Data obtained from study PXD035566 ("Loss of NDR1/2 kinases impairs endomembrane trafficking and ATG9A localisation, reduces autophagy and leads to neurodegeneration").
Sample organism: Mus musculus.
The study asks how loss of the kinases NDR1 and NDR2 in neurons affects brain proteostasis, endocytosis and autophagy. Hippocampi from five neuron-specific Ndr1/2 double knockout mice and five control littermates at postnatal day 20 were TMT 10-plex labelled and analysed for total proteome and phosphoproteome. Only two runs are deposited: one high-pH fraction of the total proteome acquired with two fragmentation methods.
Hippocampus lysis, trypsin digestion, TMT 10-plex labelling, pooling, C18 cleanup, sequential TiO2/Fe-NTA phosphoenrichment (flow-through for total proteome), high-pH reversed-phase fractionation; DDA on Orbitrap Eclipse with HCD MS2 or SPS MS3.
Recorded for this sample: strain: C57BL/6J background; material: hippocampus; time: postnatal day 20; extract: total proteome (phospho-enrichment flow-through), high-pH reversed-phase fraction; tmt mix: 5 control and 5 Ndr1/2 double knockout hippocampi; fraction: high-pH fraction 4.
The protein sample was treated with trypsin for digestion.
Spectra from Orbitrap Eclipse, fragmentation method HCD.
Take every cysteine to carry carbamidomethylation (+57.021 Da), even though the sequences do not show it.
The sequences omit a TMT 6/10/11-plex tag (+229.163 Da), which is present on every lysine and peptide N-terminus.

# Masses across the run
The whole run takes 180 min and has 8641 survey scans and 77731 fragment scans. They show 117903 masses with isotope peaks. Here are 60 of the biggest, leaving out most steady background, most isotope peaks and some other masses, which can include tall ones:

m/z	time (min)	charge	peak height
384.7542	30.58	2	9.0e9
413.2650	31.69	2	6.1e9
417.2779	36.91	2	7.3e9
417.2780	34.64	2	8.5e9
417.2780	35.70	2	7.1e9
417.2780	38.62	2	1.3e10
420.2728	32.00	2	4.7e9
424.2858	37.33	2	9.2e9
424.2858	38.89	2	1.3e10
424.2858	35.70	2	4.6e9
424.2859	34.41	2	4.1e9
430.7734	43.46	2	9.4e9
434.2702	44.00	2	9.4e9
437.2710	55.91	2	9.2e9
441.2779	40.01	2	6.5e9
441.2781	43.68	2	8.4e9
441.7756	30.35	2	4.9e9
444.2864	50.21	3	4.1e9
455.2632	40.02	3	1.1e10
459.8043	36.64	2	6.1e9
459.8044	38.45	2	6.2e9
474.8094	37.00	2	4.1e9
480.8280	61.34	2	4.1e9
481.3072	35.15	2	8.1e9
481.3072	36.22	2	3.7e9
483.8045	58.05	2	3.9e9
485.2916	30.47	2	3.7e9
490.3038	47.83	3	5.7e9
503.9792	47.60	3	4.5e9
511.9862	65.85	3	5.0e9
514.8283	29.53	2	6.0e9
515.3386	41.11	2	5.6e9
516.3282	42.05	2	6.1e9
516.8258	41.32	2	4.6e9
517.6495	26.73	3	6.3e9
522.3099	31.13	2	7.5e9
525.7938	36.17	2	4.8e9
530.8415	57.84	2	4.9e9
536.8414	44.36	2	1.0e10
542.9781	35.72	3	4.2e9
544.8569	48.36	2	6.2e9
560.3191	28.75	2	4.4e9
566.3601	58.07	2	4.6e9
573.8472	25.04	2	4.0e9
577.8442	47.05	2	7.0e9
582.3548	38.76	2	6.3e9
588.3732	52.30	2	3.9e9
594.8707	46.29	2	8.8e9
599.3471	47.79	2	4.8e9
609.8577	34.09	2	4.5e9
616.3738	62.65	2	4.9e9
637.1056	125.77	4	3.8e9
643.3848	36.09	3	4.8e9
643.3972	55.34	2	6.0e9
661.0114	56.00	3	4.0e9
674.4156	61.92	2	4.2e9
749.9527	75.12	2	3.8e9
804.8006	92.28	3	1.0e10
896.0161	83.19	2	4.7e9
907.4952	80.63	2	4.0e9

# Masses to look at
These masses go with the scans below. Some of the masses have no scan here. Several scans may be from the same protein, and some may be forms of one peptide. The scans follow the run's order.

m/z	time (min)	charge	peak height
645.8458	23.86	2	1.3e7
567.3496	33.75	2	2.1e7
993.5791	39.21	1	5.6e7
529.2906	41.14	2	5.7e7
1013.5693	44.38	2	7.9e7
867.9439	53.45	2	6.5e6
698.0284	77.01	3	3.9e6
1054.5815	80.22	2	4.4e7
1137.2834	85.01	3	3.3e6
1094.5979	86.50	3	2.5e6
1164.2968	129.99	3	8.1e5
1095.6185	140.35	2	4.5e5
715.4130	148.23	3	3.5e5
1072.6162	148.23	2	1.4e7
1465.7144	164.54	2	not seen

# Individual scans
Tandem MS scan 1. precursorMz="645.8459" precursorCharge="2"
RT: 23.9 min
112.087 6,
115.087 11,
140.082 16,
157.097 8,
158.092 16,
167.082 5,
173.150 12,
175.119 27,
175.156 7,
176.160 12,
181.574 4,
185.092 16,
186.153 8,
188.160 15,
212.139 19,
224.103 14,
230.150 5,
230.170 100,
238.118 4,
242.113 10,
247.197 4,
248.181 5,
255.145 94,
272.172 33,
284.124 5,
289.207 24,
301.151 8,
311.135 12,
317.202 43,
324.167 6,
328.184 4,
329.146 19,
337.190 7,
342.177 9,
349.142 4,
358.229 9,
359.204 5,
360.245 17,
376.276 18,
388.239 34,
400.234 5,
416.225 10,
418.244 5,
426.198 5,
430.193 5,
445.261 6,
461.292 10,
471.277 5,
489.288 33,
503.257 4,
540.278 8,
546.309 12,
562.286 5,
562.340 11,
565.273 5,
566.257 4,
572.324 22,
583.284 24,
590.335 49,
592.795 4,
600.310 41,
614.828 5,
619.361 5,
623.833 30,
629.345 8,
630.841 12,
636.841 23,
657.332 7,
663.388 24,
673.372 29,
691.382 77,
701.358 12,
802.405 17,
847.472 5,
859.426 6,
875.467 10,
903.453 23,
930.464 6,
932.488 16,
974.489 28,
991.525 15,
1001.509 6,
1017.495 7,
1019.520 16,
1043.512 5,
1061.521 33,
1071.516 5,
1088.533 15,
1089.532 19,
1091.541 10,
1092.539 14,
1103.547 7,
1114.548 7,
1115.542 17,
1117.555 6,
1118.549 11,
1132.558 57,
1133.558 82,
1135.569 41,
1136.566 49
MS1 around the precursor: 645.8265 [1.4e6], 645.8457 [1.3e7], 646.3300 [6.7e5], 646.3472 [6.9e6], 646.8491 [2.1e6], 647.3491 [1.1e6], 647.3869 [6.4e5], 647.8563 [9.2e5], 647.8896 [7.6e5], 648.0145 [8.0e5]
Proposed sequence: SATTTPSGSPR 0.99
From: AP2-associated protein kinase 1 (Aak1, Q3UHJ0)
Matched peaks: y1 175.119 | y2 272.172 | y3 359.204 | y4 416.225 | y5 503.257 | y6 600.310 | y7 701.358 | y8 802.405 | y9 903.453 | y10 974.489 | b1 317.202 | b2 388.239 | b3 489.288 | b4 590.335 | b5 691.382 | b7 875.467 | b8 932.488 | b9 1019.520 | y1-NH3 158.092 | y2-NH3 255.145 | y3-NH3 342.177 | y6-NH3 583.284 | b3-H2O 471.277 | b4-H2O 572.324 | b5-H2O 673.372 | b9-H2O 1001.509 | a1 289.207 | a2 360.245 | a3 461.292 | a4 562.340 | a5 663.388 | a7 847.472 | a9 991.525 | precursor-H2O^2 636.841 | internal PS-CO 157.097 | internal PS-H2O 167.082 | internal PS 185.092 | internal PSG-H2O 224.103 | internal PSG 242.113 | internal PSGS 329.146 | internal PSGSP 426.198 | imm(R-NH3) 112.087 | intact tag 230.170

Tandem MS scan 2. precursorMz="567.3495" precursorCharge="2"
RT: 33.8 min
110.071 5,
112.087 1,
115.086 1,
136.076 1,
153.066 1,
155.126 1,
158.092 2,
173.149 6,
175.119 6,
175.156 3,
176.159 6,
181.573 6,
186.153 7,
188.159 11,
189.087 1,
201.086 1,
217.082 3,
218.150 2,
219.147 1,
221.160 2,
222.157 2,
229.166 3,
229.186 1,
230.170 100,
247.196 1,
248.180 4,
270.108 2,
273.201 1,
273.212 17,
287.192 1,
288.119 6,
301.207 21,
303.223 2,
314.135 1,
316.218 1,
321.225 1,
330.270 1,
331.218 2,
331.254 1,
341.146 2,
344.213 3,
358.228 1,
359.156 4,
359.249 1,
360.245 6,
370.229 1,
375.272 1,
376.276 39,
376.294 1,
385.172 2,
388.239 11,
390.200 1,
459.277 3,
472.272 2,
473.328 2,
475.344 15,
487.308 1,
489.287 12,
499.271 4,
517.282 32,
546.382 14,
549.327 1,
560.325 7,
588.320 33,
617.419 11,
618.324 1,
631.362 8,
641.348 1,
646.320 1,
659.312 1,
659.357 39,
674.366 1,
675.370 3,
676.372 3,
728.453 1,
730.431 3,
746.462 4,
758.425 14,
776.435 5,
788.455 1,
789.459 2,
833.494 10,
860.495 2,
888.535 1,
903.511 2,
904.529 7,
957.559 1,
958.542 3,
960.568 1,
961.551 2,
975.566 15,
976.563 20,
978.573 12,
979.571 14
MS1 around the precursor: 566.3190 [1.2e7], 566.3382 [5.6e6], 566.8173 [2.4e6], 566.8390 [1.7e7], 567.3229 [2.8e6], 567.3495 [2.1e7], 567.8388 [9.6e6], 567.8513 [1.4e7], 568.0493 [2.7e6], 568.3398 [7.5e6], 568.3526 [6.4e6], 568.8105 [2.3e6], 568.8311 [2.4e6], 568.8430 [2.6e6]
Proposed sequence: ASEAAVK 0.99
From: AP2-associated protein kinase 1 (Aak1, Q3UHJ0) (or a close relative)
Matched peaks: y1 376.276 | y2 475.344 | y3 546.382 | y4 617.419 | y5 746.462 | y6 833.494 | b1 301.207 | b2 388.239 | b3 517.282 | b4 588.320 | b5 659.357 | b6 758.425 | y1-NH3 359.249 | y5-H2O 728.453 | b2-H2O 370.229 | b3-H2O 499.271 | b5-H2O 641.348 | a1 273.212 | a2 360.245 | a3 489.287 | a4 560.325 | a5 631.362 | a6 730.431 | internal SE-CO 189.087 | internal EA 201.086 | internal SE 217.082 | internal SEA-H2O 270.108 | internal SEA 288.119 | internal SEAA 359.156 | intact tag 230.170

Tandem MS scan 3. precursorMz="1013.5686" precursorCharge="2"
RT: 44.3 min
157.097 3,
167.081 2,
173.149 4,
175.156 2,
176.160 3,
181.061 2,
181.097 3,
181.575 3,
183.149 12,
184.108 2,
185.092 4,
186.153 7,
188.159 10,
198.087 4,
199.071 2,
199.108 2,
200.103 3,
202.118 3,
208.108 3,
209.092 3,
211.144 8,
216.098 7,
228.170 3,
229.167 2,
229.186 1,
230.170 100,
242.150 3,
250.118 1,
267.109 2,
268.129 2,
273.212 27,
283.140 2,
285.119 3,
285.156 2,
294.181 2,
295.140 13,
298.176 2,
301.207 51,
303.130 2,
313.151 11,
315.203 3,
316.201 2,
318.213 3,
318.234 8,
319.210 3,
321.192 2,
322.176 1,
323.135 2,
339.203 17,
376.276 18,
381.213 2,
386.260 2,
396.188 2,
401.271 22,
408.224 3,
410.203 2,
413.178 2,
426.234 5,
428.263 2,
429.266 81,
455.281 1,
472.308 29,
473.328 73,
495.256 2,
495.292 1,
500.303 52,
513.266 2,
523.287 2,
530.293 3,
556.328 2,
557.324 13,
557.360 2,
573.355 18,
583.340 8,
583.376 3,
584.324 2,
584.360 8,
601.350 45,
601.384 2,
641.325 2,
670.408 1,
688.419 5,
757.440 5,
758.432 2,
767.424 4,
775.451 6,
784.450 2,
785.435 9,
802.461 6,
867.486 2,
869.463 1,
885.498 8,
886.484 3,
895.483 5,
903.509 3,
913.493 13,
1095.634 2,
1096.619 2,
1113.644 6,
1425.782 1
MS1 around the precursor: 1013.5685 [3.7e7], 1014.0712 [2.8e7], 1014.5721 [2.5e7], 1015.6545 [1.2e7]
Proposed sequence: AQATPSQPLQSSQPK 0.99
From: AP2-associated protein kinase 1 (Aak1, Q3UHJ0)
Matched peaks: y1 376.276 | y2 473.328 | y3 601.384 | y4 688.419 | y5 775.451 | y6 903.509 | y8 1113.644 | y8^2 557.324 | b1 301.207 | b2 429.266 | b3 500.303 | b4 601.350 | b6 785.435 | b7 913.493 | y3-H2O 583.376 | y3-NH3 584.360 | y4-H2O 670.408 | y5-H2O 757.440 | y6-H2O 885.498 | y6-NH3 886.484 | y8-H2O 1095.634 | y8-NH3 1096.619 | b4-H2O 583.340 | b4-NH3 584.324 | b6-H2O 767.424 | b7-H2O 895.483 | a1 273.212 | a2 401.271 | a3 472.308 | a4 573.355 | internal PS-CO 157.097 | internal PS-H2O 167.081 | internal TP-H2O 181.097 | internal PL-CO 183.149 | internal PS 185.092 | internal SQ-H2O 198.087 | internal TP 199.108 | internal QA 200.103 | internal PL 211.144 | internal SQ 216.098 | internal LQ 242.150 | internal QSS-H2O 285.119 | internal PSQ-H2O 295.140 | internal QSS 303.130 | internal PSQ 313.151 | internal QPL 339.203 | internal PSQP 410.203 | internal SQPL 426.234 | internal PLQSS 513.266 | internal PSQPL 523.287 | internal PLQSSQ 641.325 | intact tag 230.170

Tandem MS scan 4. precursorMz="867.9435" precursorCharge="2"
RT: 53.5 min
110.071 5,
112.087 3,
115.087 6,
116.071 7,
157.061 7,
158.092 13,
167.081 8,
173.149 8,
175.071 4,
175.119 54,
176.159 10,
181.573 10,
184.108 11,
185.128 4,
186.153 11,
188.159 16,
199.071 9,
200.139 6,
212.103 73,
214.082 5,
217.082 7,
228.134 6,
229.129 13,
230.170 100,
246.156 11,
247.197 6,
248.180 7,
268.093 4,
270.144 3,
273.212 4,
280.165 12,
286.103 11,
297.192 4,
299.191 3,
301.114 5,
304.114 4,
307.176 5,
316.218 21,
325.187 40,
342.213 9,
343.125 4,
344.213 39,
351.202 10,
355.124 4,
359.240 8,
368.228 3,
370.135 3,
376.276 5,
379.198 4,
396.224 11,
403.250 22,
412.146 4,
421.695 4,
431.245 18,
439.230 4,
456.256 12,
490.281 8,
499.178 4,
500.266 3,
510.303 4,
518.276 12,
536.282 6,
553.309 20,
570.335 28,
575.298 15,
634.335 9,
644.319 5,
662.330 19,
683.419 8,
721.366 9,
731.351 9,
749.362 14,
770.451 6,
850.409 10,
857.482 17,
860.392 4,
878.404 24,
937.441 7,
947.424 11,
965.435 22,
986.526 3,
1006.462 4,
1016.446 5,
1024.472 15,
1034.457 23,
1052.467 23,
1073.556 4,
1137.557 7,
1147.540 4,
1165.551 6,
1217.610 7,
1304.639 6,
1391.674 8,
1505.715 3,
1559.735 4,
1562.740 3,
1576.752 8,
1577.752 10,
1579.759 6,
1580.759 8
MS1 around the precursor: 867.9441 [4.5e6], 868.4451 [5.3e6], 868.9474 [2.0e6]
Proposed sequence: NSSGSSESSLPNLAR 0.99
From: AP2-associated protein kinase 1 (Aak1, Q3UHJ0)
Matched peaks: y1 175.119 | y2 246.156 | y3 359.240 | y5 570.335 | y6 683.419 | y7 770.451 | y8 857.482 | y9 986.526 | y10 1073.556 | y12 1217.610 | y13 1304.639 | y14 1391.674 | b1 344.213 | b2 431.245 | b3 518.276 | b4 575.298 | b5 662.330 | b6 749.362 | b7 878.404 | b8 965.435 | b9 1052.467 | b10 1165.551 | y1-NH3 158.092 | y2-NH3 229.129 | y3-NH3 342.213 | y4-NH3 456.256 | y5-NH3 553.309 | b3-H2O 500.266 | b5-H2O 644.319 | b6-H2O 731.351 | b7-H2O 860.392 | b8-H2O 947.424 | b9-H2O 1034.457 | b10-H2O 1147.540 | a1 316.218 | a2 403.250 | a3 490.281 | a5 634.335 | a6 721.366 | a7 850.409 | a8 937.441 | a9 1024.472 | a10 1137.557 | internal SS-H2O 157.061 | internal SS 175.071 | internal PN-CO 184.108 | internal LA 185.128 | internal SE-H2O 199.071 | internal NL-CO 200.139 | internal PN 212.103 | internal SE 217.082 | internal NL 228.134 | internal SSE-H2O 286.103 | internal SSE 304.114 | internal LPN 325.187 | internal PNLA 396.224 | imm(R-NH3) 112.087 | intact tag 230.170

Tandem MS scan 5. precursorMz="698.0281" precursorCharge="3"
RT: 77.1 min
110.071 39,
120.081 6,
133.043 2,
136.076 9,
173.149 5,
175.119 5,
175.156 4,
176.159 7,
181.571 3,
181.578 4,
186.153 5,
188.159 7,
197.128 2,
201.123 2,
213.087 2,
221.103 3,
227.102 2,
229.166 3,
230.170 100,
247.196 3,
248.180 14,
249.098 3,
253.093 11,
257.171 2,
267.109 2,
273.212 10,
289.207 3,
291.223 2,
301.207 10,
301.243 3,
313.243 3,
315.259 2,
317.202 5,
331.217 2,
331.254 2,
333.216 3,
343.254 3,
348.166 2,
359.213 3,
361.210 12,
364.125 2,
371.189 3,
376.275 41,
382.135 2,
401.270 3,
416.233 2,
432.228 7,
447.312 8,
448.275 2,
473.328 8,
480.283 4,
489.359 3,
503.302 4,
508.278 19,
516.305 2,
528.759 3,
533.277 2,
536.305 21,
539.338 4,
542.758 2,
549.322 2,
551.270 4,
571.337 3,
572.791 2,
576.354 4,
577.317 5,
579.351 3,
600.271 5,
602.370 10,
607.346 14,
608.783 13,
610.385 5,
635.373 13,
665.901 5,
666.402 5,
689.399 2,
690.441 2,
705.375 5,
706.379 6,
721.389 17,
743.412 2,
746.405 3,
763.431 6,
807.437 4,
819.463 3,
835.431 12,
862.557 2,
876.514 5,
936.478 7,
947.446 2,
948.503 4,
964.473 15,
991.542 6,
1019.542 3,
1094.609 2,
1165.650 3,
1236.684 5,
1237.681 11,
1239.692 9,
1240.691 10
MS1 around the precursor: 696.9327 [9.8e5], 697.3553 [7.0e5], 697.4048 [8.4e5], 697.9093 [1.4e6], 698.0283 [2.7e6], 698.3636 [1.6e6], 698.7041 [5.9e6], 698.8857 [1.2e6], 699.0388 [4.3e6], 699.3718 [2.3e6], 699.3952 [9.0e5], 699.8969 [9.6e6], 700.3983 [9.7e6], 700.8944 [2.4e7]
Proposed sequence: MFVNNEHDLQVCK 0.99
From: AP2-associated protein kinase 1 (Aak1, Q3UHJ0)
Matched peaks: y1 376.275 | y2 536.305 | y3 635.373 | y4 763.431 | y5 876.514 | y6 991.542 | b1 361.210 | b2 508.278 | b3 607.346 | b4 721.389 | b5 835.431 | b6 964.473 | b7^2 551.270 | b8^2 608.783 | y4-NH3 746.405 | b6-NH3 947.446 | b7-NH3^2 542.758 | b8-NH3^2 600.271 | a1 333.216 | a2 480.283 | a3 579.351 | a5 807.437 | a6 936.478 | internal EHD-H2O 364.125 | internal EHD 382.135 | imm(H) 110.071 | imm(F) 120.081 | imm(C(cam)) 133.043 | intact tag 230.170

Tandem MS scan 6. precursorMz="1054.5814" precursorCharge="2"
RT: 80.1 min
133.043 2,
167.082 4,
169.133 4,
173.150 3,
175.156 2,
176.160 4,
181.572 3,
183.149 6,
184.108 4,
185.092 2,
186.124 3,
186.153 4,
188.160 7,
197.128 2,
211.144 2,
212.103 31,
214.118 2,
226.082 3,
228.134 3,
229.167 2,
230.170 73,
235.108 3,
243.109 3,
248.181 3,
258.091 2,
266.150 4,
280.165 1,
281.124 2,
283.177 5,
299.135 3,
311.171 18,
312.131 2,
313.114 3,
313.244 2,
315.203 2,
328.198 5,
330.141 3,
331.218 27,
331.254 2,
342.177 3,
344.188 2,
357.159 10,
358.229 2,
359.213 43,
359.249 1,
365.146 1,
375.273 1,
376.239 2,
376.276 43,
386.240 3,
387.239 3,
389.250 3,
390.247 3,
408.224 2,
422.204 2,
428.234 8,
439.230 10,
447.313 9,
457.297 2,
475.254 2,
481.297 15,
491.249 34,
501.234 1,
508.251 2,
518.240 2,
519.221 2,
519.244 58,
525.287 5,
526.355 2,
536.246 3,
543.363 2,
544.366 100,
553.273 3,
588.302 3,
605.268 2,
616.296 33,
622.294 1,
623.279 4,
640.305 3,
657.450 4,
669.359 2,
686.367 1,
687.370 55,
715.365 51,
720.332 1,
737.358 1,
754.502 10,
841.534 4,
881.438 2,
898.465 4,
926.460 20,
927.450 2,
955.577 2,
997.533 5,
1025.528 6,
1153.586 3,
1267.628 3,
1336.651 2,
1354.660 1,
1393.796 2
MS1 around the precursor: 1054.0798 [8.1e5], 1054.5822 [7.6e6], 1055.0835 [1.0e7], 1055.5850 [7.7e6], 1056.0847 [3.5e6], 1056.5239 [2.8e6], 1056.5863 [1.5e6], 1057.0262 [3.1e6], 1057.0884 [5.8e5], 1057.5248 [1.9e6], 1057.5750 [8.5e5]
Proposed sequence: ECPVPNVQNSPIPAK 0.99
From: AP2-associated protein kinase 1 (Aak1, Q3UHJ0)
Matched peaks: y1 376.276 | y2 447.313 | y3 544.366 | y4 657.450 | y5 754.502 | y6 841.534 | y7 955.577 | y11 1393.796 | b1 359.213 | b2 519.244 | b3 616.296 | b4 715.365 | b6 926.460 | b7 1025.528 | b8 1153.586 | b9 1267.628 | b10 1354.660 | y1-NH3 359.249 | y3-H2O 526.355 | b2-H2O 501.234 | b10-H2O 1336.651 | a1 331.218 | a2 491.249 | a3 588.302 | a4 687.370 | a6 898.465 | a7 997.533 | internal SP-H2O 167.082 | internal PV-CO 169.133 | internal PI-CO 183.149 | internal PN-CO 184.108 | internal SP 185.092 | internal NV-CO 186.124 | internal PV 197.128 | internal PI 211.144 | internal PN 212.103 | internal NV 214.118 | internal VQ 228.134 | internal QN 243.109 | internal CP 258.091 | internal NSP-H2O 281.124 | internal NSP 299.135 | internal VPN 311.171 | internal QNS-H2O 312.131 | internal QNS 330.141 | internal NVQ 342.177 | internal CPV 357.159 | internal PVPN 408.224 | internal PNVQ 439.230 | internal PNVQN 553.273 | internal PNVQNS 640.305 | imm(C(cam)) 133.043 | intact tag 230.170

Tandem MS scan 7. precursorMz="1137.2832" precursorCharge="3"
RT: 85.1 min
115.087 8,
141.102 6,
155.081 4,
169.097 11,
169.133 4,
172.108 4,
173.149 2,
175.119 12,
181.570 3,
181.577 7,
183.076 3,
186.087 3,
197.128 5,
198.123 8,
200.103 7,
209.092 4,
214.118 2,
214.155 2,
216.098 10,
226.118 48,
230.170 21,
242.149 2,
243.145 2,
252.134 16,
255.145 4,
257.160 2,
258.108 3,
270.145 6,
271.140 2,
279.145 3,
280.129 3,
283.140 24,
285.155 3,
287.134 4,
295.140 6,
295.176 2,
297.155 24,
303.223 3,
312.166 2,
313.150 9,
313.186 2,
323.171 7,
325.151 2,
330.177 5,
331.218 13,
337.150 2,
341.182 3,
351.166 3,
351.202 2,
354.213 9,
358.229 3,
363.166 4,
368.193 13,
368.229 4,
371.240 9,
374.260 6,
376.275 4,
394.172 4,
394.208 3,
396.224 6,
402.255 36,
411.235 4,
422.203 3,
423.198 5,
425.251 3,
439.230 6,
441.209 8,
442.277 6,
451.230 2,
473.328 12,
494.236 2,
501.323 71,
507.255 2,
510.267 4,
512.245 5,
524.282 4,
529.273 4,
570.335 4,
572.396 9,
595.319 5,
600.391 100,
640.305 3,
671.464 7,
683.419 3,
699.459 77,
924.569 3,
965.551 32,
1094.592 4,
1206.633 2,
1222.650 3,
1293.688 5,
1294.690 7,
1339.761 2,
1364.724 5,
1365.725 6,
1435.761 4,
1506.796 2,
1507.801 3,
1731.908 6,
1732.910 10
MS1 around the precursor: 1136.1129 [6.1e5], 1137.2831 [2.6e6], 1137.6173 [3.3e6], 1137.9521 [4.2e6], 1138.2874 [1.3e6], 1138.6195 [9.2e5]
Proposed sequence: TAVVVPQSQAQPATAPQAAAAQEPGQIQAPVR 0.99
From: AP2-associated protein kinase 1 (Aak1, Q3UHJ0)
Matched peaks: y1 175.119 | y3 371.240 | y4 442.277 | y5 570.335 | y6 683.419 | y9 965.551 | y10 1094.592 | y11 1222.650 | y12 1293.688 | y13 1364.724 | y14 1435.761 | y15 1506.796 | y17 1731.908 | b1 331.218 | b2 402.255 | b3 501.323 | b4 600.391 | b5 699.459 | b7 924.569 | y2-NH3 257.160 | y3-NH3 354.213 | y4-NH3 425.251 | a1 303.223 | a2 374.260 | a3 473.328 | a4 572.396 | a5 671.464 | internal PA-CO 141.102 | internal PG 155.081 | internal PA 169.097 | internal VP-CO 169.133 | internal QA-CO 172.108 | internal GQ 186.087 | internal VP 197.128 | internal PQ-CO 198.123 | internal QA 200.103 | internal AAA 214.118 | internal QI-CO 214.155 | internal QS 216.098 | internal PQ 226.118 | internal QI 242.149 | internal PAT-H2O 252.134 | internal QE 258.108 | internal PAT 270.145 | internal QAA 271.140 | internal PGQ 283.140 | internal AAAA 285.155 | internal SQA 287.134 | internal PQS-H2O 295.140 | internal AQP 297.155 | internal PQS 313.150 | internal IQA 313.186 | internal PATA 341.182 | internal AQPA 368.193 | internal PGQI 396.224 | internal PQAAA 439.230 | internal PQSQ 441.209 | internal PQAAAA 510.267 | internal PQSQA 512.245 | internal PGQIQ 524.282 | internal PGQIQA 595.319 | internal PQSQAQ 640.305 | intact tag 230.170 | y12 M+1 1294.690 | y13 M+1 1365.725 | y15 M+1 1507.801 | y17 M+1 1732.910

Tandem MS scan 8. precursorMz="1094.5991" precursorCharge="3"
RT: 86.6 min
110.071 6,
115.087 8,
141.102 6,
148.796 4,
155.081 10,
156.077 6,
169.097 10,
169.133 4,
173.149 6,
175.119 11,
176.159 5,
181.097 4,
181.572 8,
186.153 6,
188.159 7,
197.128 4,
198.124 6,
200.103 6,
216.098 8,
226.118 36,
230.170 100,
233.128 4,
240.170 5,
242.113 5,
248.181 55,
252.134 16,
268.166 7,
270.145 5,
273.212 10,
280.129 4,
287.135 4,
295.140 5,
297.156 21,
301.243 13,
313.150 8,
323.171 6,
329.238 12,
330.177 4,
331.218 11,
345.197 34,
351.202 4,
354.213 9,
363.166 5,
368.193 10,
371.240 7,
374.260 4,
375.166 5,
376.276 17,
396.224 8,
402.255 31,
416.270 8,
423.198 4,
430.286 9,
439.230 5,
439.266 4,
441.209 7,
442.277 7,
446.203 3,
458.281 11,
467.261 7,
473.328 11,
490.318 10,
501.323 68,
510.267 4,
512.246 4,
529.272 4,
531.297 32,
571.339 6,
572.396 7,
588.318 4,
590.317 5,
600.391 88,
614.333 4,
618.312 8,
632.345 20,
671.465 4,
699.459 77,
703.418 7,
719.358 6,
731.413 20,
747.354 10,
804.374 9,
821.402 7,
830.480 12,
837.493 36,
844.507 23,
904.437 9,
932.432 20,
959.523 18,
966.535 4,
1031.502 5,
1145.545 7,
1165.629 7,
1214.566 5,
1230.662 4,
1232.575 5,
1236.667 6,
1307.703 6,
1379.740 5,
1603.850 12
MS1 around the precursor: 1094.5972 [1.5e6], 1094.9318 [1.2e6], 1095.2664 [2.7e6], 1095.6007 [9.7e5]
Proposed sequence: TAVVVPQSQAQPATAPQAAAAQEPGIQAPVR 0.90
From: a variant or close relative of AP2-associated protein kinase 1 (Aak1, Q3UHJ0)
Matched peaks: y1 175.119 | y3 371.240 | y4 442.277 | y8 837.493 | y9 966.535 | y11 1165.629 | y12 1236.667 | y13 1307.703 | y16 1603.850 | b1 331.218 | b2 402.255 | b3 501.323 | b4 600.391 | b5 699.459 | y3-NH3 354.213 | a2 374.260 | a3 473.328 | a4 572.396 | a5 671.465 | internal PAT-H2O 252.134 | internal PGI 268.166 | internal PAT 270.145 | internal SQA 287.135 | internal PQS-H2O 295.140 | internal AQP 297.156 | internal PQS 313.150 | internal AQPA 368.193 | internal PGIQ 396.224 | internal PQAAA 439.230 | internal PQSQ 441.209 | internal PGIQA 467.261 | internal PQAAAA 510.267 | internal PQSQA 512.246 | intact tag 230.170

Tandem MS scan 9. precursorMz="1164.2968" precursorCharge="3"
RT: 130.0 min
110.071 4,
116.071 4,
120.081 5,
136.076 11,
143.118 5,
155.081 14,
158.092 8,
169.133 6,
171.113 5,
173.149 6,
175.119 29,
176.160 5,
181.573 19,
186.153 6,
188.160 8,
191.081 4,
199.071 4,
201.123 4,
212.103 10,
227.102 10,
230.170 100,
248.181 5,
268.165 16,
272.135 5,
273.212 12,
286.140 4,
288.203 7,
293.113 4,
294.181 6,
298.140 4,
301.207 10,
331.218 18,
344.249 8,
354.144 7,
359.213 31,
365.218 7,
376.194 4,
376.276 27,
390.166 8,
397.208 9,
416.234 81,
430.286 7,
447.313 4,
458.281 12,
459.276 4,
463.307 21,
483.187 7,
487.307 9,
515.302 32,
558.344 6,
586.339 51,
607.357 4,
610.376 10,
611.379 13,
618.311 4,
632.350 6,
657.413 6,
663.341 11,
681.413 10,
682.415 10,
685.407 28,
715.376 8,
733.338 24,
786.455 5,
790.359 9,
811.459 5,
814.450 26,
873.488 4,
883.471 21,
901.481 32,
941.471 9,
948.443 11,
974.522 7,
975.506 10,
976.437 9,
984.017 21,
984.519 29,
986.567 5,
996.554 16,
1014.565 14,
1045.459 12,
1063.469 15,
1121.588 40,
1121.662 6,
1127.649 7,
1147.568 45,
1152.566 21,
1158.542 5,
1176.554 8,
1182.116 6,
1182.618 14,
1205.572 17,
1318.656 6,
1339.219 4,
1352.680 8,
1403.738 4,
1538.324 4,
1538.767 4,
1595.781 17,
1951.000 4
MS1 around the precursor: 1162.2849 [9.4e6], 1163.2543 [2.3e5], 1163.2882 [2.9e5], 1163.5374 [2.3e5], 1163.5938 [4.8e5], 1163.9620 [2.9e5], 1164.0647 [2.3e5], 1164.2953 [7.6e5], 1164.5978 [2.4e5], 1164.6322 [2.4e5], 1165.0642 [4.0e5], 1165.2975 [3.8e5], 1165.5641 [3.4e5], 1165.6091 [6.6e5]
Proposed sequence: ADVAVESLIPGLEPPVAQRLPSQTESVTSNR picked at isotope +1 0.98
From: AP2-associated protein kinase 1 (Aak1, Q3UHJ0)
Matched peaks: y1 175.119 | y3 376.194 | y6 663.341 | y11 1205.572 | y12 1318.656 | y18^2 984.017 | y22^2 1182.116 | b1 301.207 | b2 416.234 | b3 515.302 | b4 586.339 | b5 685.407 | b6 814.450 | b7 901.481 | b8 1014.565 | b9 1127.649 | y1-NH3 158.092 | y2-NH3 272.135 | y18-NH3^2 975.506 | b7-H2O 883.471 | b8-H2O 996.554 | a1 273.212 | a3 487.307 | a4 558.344 | a5 657.413 | a6 786.455 | a7 873.488 | a8 986.567 | internal IPG 268.165 | internal DVA 286.140 | internal PPV 294.181 | internal PPVA 365.218 | internal PGLE 397.208 | intact tag 230.170 | y18^2 M+1 984.519 | y22^2 M+1 1182.618

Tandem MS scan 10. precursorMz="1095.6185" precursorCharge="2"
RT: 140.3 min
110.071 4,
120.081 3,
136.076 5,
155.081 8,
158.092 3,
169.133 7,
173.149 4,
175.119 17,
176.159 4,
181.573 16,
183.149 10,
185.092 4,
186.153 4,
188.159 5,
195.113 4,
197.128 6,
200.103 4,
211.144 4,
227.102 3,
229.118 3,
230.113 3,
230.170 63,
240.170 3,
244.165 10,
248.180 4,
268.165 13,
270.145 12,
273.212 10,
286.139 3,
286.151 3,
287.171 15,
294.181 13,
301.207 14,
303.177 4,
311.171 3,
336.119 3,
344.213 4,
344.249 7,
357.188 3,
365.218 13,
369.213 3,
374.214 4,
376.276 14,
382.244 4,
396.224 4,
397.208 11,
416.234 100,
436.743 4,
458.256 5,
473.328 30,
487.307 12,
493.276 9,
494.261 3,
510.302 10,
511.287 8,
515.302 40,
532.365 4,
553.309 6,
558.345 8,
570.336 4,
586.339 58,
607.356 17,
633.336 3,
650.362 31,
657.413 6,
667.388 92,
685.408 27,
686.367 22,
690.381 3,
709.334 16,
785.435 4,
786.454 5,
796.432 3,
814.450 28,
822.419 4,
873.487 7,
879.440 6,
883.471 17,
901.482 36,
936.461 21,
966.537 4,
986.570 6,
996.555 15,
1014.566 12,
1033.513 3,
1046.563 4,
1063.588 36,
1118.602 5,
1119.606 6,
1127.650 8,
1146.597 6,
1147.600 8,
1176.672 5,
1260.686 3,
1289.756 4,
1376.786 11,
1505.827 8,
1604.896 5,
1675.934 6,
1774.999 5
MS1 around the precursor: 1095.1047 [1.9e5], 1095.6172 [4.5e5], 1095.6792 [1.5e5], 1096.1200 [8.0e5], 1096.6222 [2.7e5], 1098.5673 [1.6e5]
Proposed sequence: ADVAVESLIPGLEPPVAQR 0.99
From: AP2-associated protein kinase 1 (Aak1, Q3UHJ0)
Matched peaks: y1 175.119 | y2 303.177 | y3 374.214 | y5 570.336 | y6 667.388 | y7 796.432 | y9 966.537 | y10 1063.588 | y11 1176.672 | y12 1289.756 | y13 1376.786 | y14 1505.827 | y15 1604.896 | y16 1675.934 | y17 1774.999 | b1 301.207 | b2 416.234 | b3 515.302 | b4 586.339 | b5 685.408 | b6 814.450 | b7 901.482 | b8 1014.566 | b9 1127.650 | y1-NH3 158.092 | y2-NH3 286.151 | y3-NH3 357.188 | y5-NH3 553.309 | y6-NH3 650.362 | y10-NH3 1046.563 | b7-H2O 883.471 | b8-H2O 996.555 | a1 273.212 | a3 487.307 | a4 558.345 | a5 657.413 | a6 786.454 | a7 873.487 | a8 986.570 | internal PG 155.081 | internal PV-CO 169.133 | internal IP-CO 183.149 | internal PP 195.113 | internal PV 197.128 | internal AQ 200.103 | internal IP 211.144 | internal EP 227.102 | internal VE 229.118 | internal IPG 268.165 | internal DVA 286.139 | internal PPV 294.181 | internal PPVA 365.218 | internal PVAQ 396.224 | internal PGLE 397.208 | internal PPVAQ 493.276 | internal PGLEP 494.261 | intact tag 230.170

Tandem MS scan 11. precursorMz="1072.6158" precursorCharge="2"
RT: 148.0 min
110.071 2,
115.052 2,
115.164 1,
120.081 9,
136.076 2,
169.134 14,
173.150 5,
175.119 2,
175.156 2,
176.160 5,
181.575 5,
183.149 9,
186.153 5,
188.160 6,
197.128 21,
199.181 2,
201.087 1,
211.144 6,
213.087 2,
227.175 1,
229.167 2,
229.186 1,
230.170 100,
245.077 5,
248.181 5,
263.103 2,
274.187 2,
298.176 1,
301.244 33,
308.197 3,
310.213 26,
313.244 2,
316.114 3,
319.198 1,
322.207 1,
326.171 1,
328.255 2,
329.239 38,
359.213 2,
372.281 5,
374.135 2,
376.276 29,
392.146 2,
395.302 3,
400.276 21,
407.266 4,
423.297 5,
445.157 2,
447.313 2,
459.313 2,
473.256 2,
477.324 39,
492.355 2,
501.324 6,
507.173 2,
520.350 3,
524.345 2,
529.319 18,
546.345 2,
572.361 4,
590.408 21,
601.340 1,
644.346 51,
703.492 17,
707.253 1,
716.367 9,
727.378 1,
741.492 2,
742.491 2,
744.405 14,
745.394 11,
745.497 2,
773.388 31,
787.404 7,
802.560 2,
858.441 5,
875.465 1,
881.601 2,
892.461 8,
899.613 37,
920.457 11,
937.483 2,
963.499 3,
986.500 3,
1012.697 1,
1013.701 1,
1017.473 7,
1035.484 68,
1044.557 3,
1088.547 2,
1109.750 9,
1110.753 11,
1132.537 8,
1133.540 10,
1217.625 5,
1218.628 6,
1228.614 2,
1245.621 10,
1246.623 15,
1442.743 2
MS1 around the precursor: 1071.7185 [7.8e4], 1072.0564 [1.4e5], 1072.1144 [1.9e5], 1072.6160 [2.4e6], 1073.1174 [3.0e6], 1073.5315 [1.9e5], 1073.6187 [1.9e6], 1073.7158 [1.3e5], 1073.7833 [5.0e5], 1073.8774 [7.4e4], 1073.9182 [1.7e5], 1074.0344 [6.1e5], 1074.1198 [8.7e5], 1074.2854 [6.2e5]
Proposed sequence: VAEDEFDPIPVLITK 0.99
From: AP2-associated protein kinase 1 (Aak1, Q3UHJ0)
Matched peaks: y1 376.276 | y2 477.324 | y3 590.408 | y4 703.492 | y5 802.560 | y6 899.613 | y7 1012.697 | y8 1109.750 | b1 329.239 | b2 400.276 | b3 529.319 | b4 644.346 | b5 773.388 | b6 920.457 | b7 1035.484 | b8 1132.537 | b9 1245.621 | y2-H2O 459.313 | y6-H2O 881.601 | b7-H2O 1017.473 | a1 301.244 | a2 372.281 | a3 501.324 | a5 745.394 | a6 892.461 | a9 1217.625 | internal PV-CO 169.134 | internal PI-CO 183.149 | internal PV 197.128 | internal LI-CO 199.181 | internal AE 201.087 | internal PI 211.144 | internal DP 213.087 | internal LI 227.175 | internal ED 245.077 | internal FD 263.103 | internal PIP 308.197 | internal IPV 310.213 | internal AED 316.114 | internal DPI 326.171 | internal DEF-H2O 374.135 | internal DEF 392.146 | internal PIPV 407.266 | internal IPVL 423.297 | internal AEDE 445.157 | internal DEFD 507.173 | internal PIPVL 520.350 | internal PVLIT 524.345 | imm(F) 120.081 | intact tag 230.170 | y7 M+1 1013.701 | y8 M+1 1110.753 | b8 M+1 1133.540 | a9 M+1 1218.628 | b9 M+1 1246.623

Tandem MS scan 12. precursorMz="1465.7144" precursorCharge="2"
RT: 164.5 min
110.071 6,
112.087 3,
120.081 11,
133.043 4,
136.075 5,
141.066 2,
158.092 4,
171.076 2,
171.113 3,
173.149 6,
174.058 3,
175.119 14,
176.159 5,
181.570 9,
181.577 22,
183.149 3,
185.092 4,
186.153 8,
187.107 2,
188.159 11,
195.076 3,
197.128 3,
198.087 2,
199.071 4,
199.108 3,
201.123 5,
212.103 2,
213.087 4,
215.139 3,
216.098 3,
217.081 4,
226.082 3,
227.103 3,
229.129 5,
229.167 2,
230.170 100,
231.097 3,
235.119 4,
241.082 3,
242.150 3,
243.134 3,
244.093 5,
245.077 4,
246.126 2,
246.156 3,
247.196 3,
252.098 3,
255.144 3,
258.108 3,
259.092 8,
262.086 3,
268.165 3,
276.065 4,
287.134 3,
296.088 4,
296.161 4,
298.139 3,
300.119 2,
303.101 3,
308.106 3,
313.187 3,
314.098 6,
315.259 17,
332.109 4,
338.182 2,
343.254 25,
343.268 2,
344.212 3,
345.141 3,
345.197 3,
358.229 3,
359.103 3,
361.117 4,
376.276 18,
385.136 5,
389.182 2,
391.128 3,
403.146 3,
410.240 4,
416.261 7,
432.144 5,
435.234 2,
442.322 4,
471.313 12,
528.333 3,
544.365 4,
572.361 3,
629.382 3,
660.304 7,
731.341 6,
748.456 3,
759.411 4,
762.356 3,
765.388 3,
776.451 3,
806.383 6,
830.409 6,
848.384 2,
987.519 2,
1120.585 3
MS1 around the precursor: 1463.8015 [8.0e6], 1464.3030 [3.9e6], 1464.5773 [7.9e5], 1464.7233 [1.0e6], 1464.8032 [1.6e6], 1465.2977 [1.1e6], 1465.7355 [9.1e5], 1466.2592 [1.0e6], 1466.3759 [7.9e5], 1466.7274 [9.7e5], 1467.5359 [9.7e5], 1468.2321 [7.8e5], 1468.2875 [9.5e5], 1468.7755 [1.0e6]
Proposed sequence: LQTGFTENEVLQIFCDTCEAVAR 0.90
From: AP2-associated protein kinase 1 (Aak1, Q3UHJ0)
Matched peaks: y1 175.119 | y2 246.156 | y4 416.261 | y7 806.383 | b1 343.254 | b2 471.313 | b3 572.361 | b4 629.382 | b5 776.451 | b8 1120.585 | y1-NH3 158.092 | y2-NH3 229.129 | a1 315.259 | a3 544.365 | a5 748.456 | internal AVA 242.150 | internal QTG 287.134 | internal TEN 345.141 | internal CEA 361.117 | internal TCE 391.128 | imm(R-NH3) 112.087 | imm(F) 120.081 | imm(C(cam)) 133.043 | intact tag 230.170

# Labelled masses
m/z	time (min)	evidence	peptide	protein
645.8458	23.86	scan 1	SATTTPSGSPR	Aak1
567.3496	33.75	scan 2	ASEAAVK	Aak1 (or a close relative)
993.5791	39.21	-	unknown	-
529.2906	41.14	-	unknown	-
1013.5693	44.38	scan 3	AQATPSQPLQSSQPK	Aak1
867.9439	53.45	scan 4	NSSGSSESSLPNLAR	Aak1
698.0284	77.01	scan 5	MFVNNEHDLQVCK	Aak1
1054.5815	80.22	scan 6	ECPVPNVQNSPIPAK	Aak1
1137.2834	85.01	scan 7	TAVVVPQSQAQPATAPQAAAAQEPGQIQAPVR	Aak1
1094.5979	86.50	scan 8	TAVVVPQSQAQPATAPQAAAAQEPGIQAPVR	a variant or close relative of Aak1
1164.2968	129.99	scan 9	ADVAVESLIPGLEPPVAQRLPSQTESVTSNR picked at isotope +1	Aak1
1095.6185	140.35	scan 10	ADVAVESLIPGLEPPVAQR	Aak1
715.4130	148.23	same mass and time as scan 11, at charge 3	VAEDEFDPIPVLITK	Aak1
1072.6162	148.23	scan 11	VAEDEFDPIPVLITK	Aak1
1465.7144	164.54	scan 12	LQTGFTENEVLQIFCDTCEAVAR	Aak1

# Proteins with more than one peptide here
- Scans 1, 2, 3, 4, 5, 6, 7, 8, 9, 10, 11 and 12: 12 peptides of AP2-associated protein kinase 1 (Aak1, Q3UHJ0) or of its close relatives.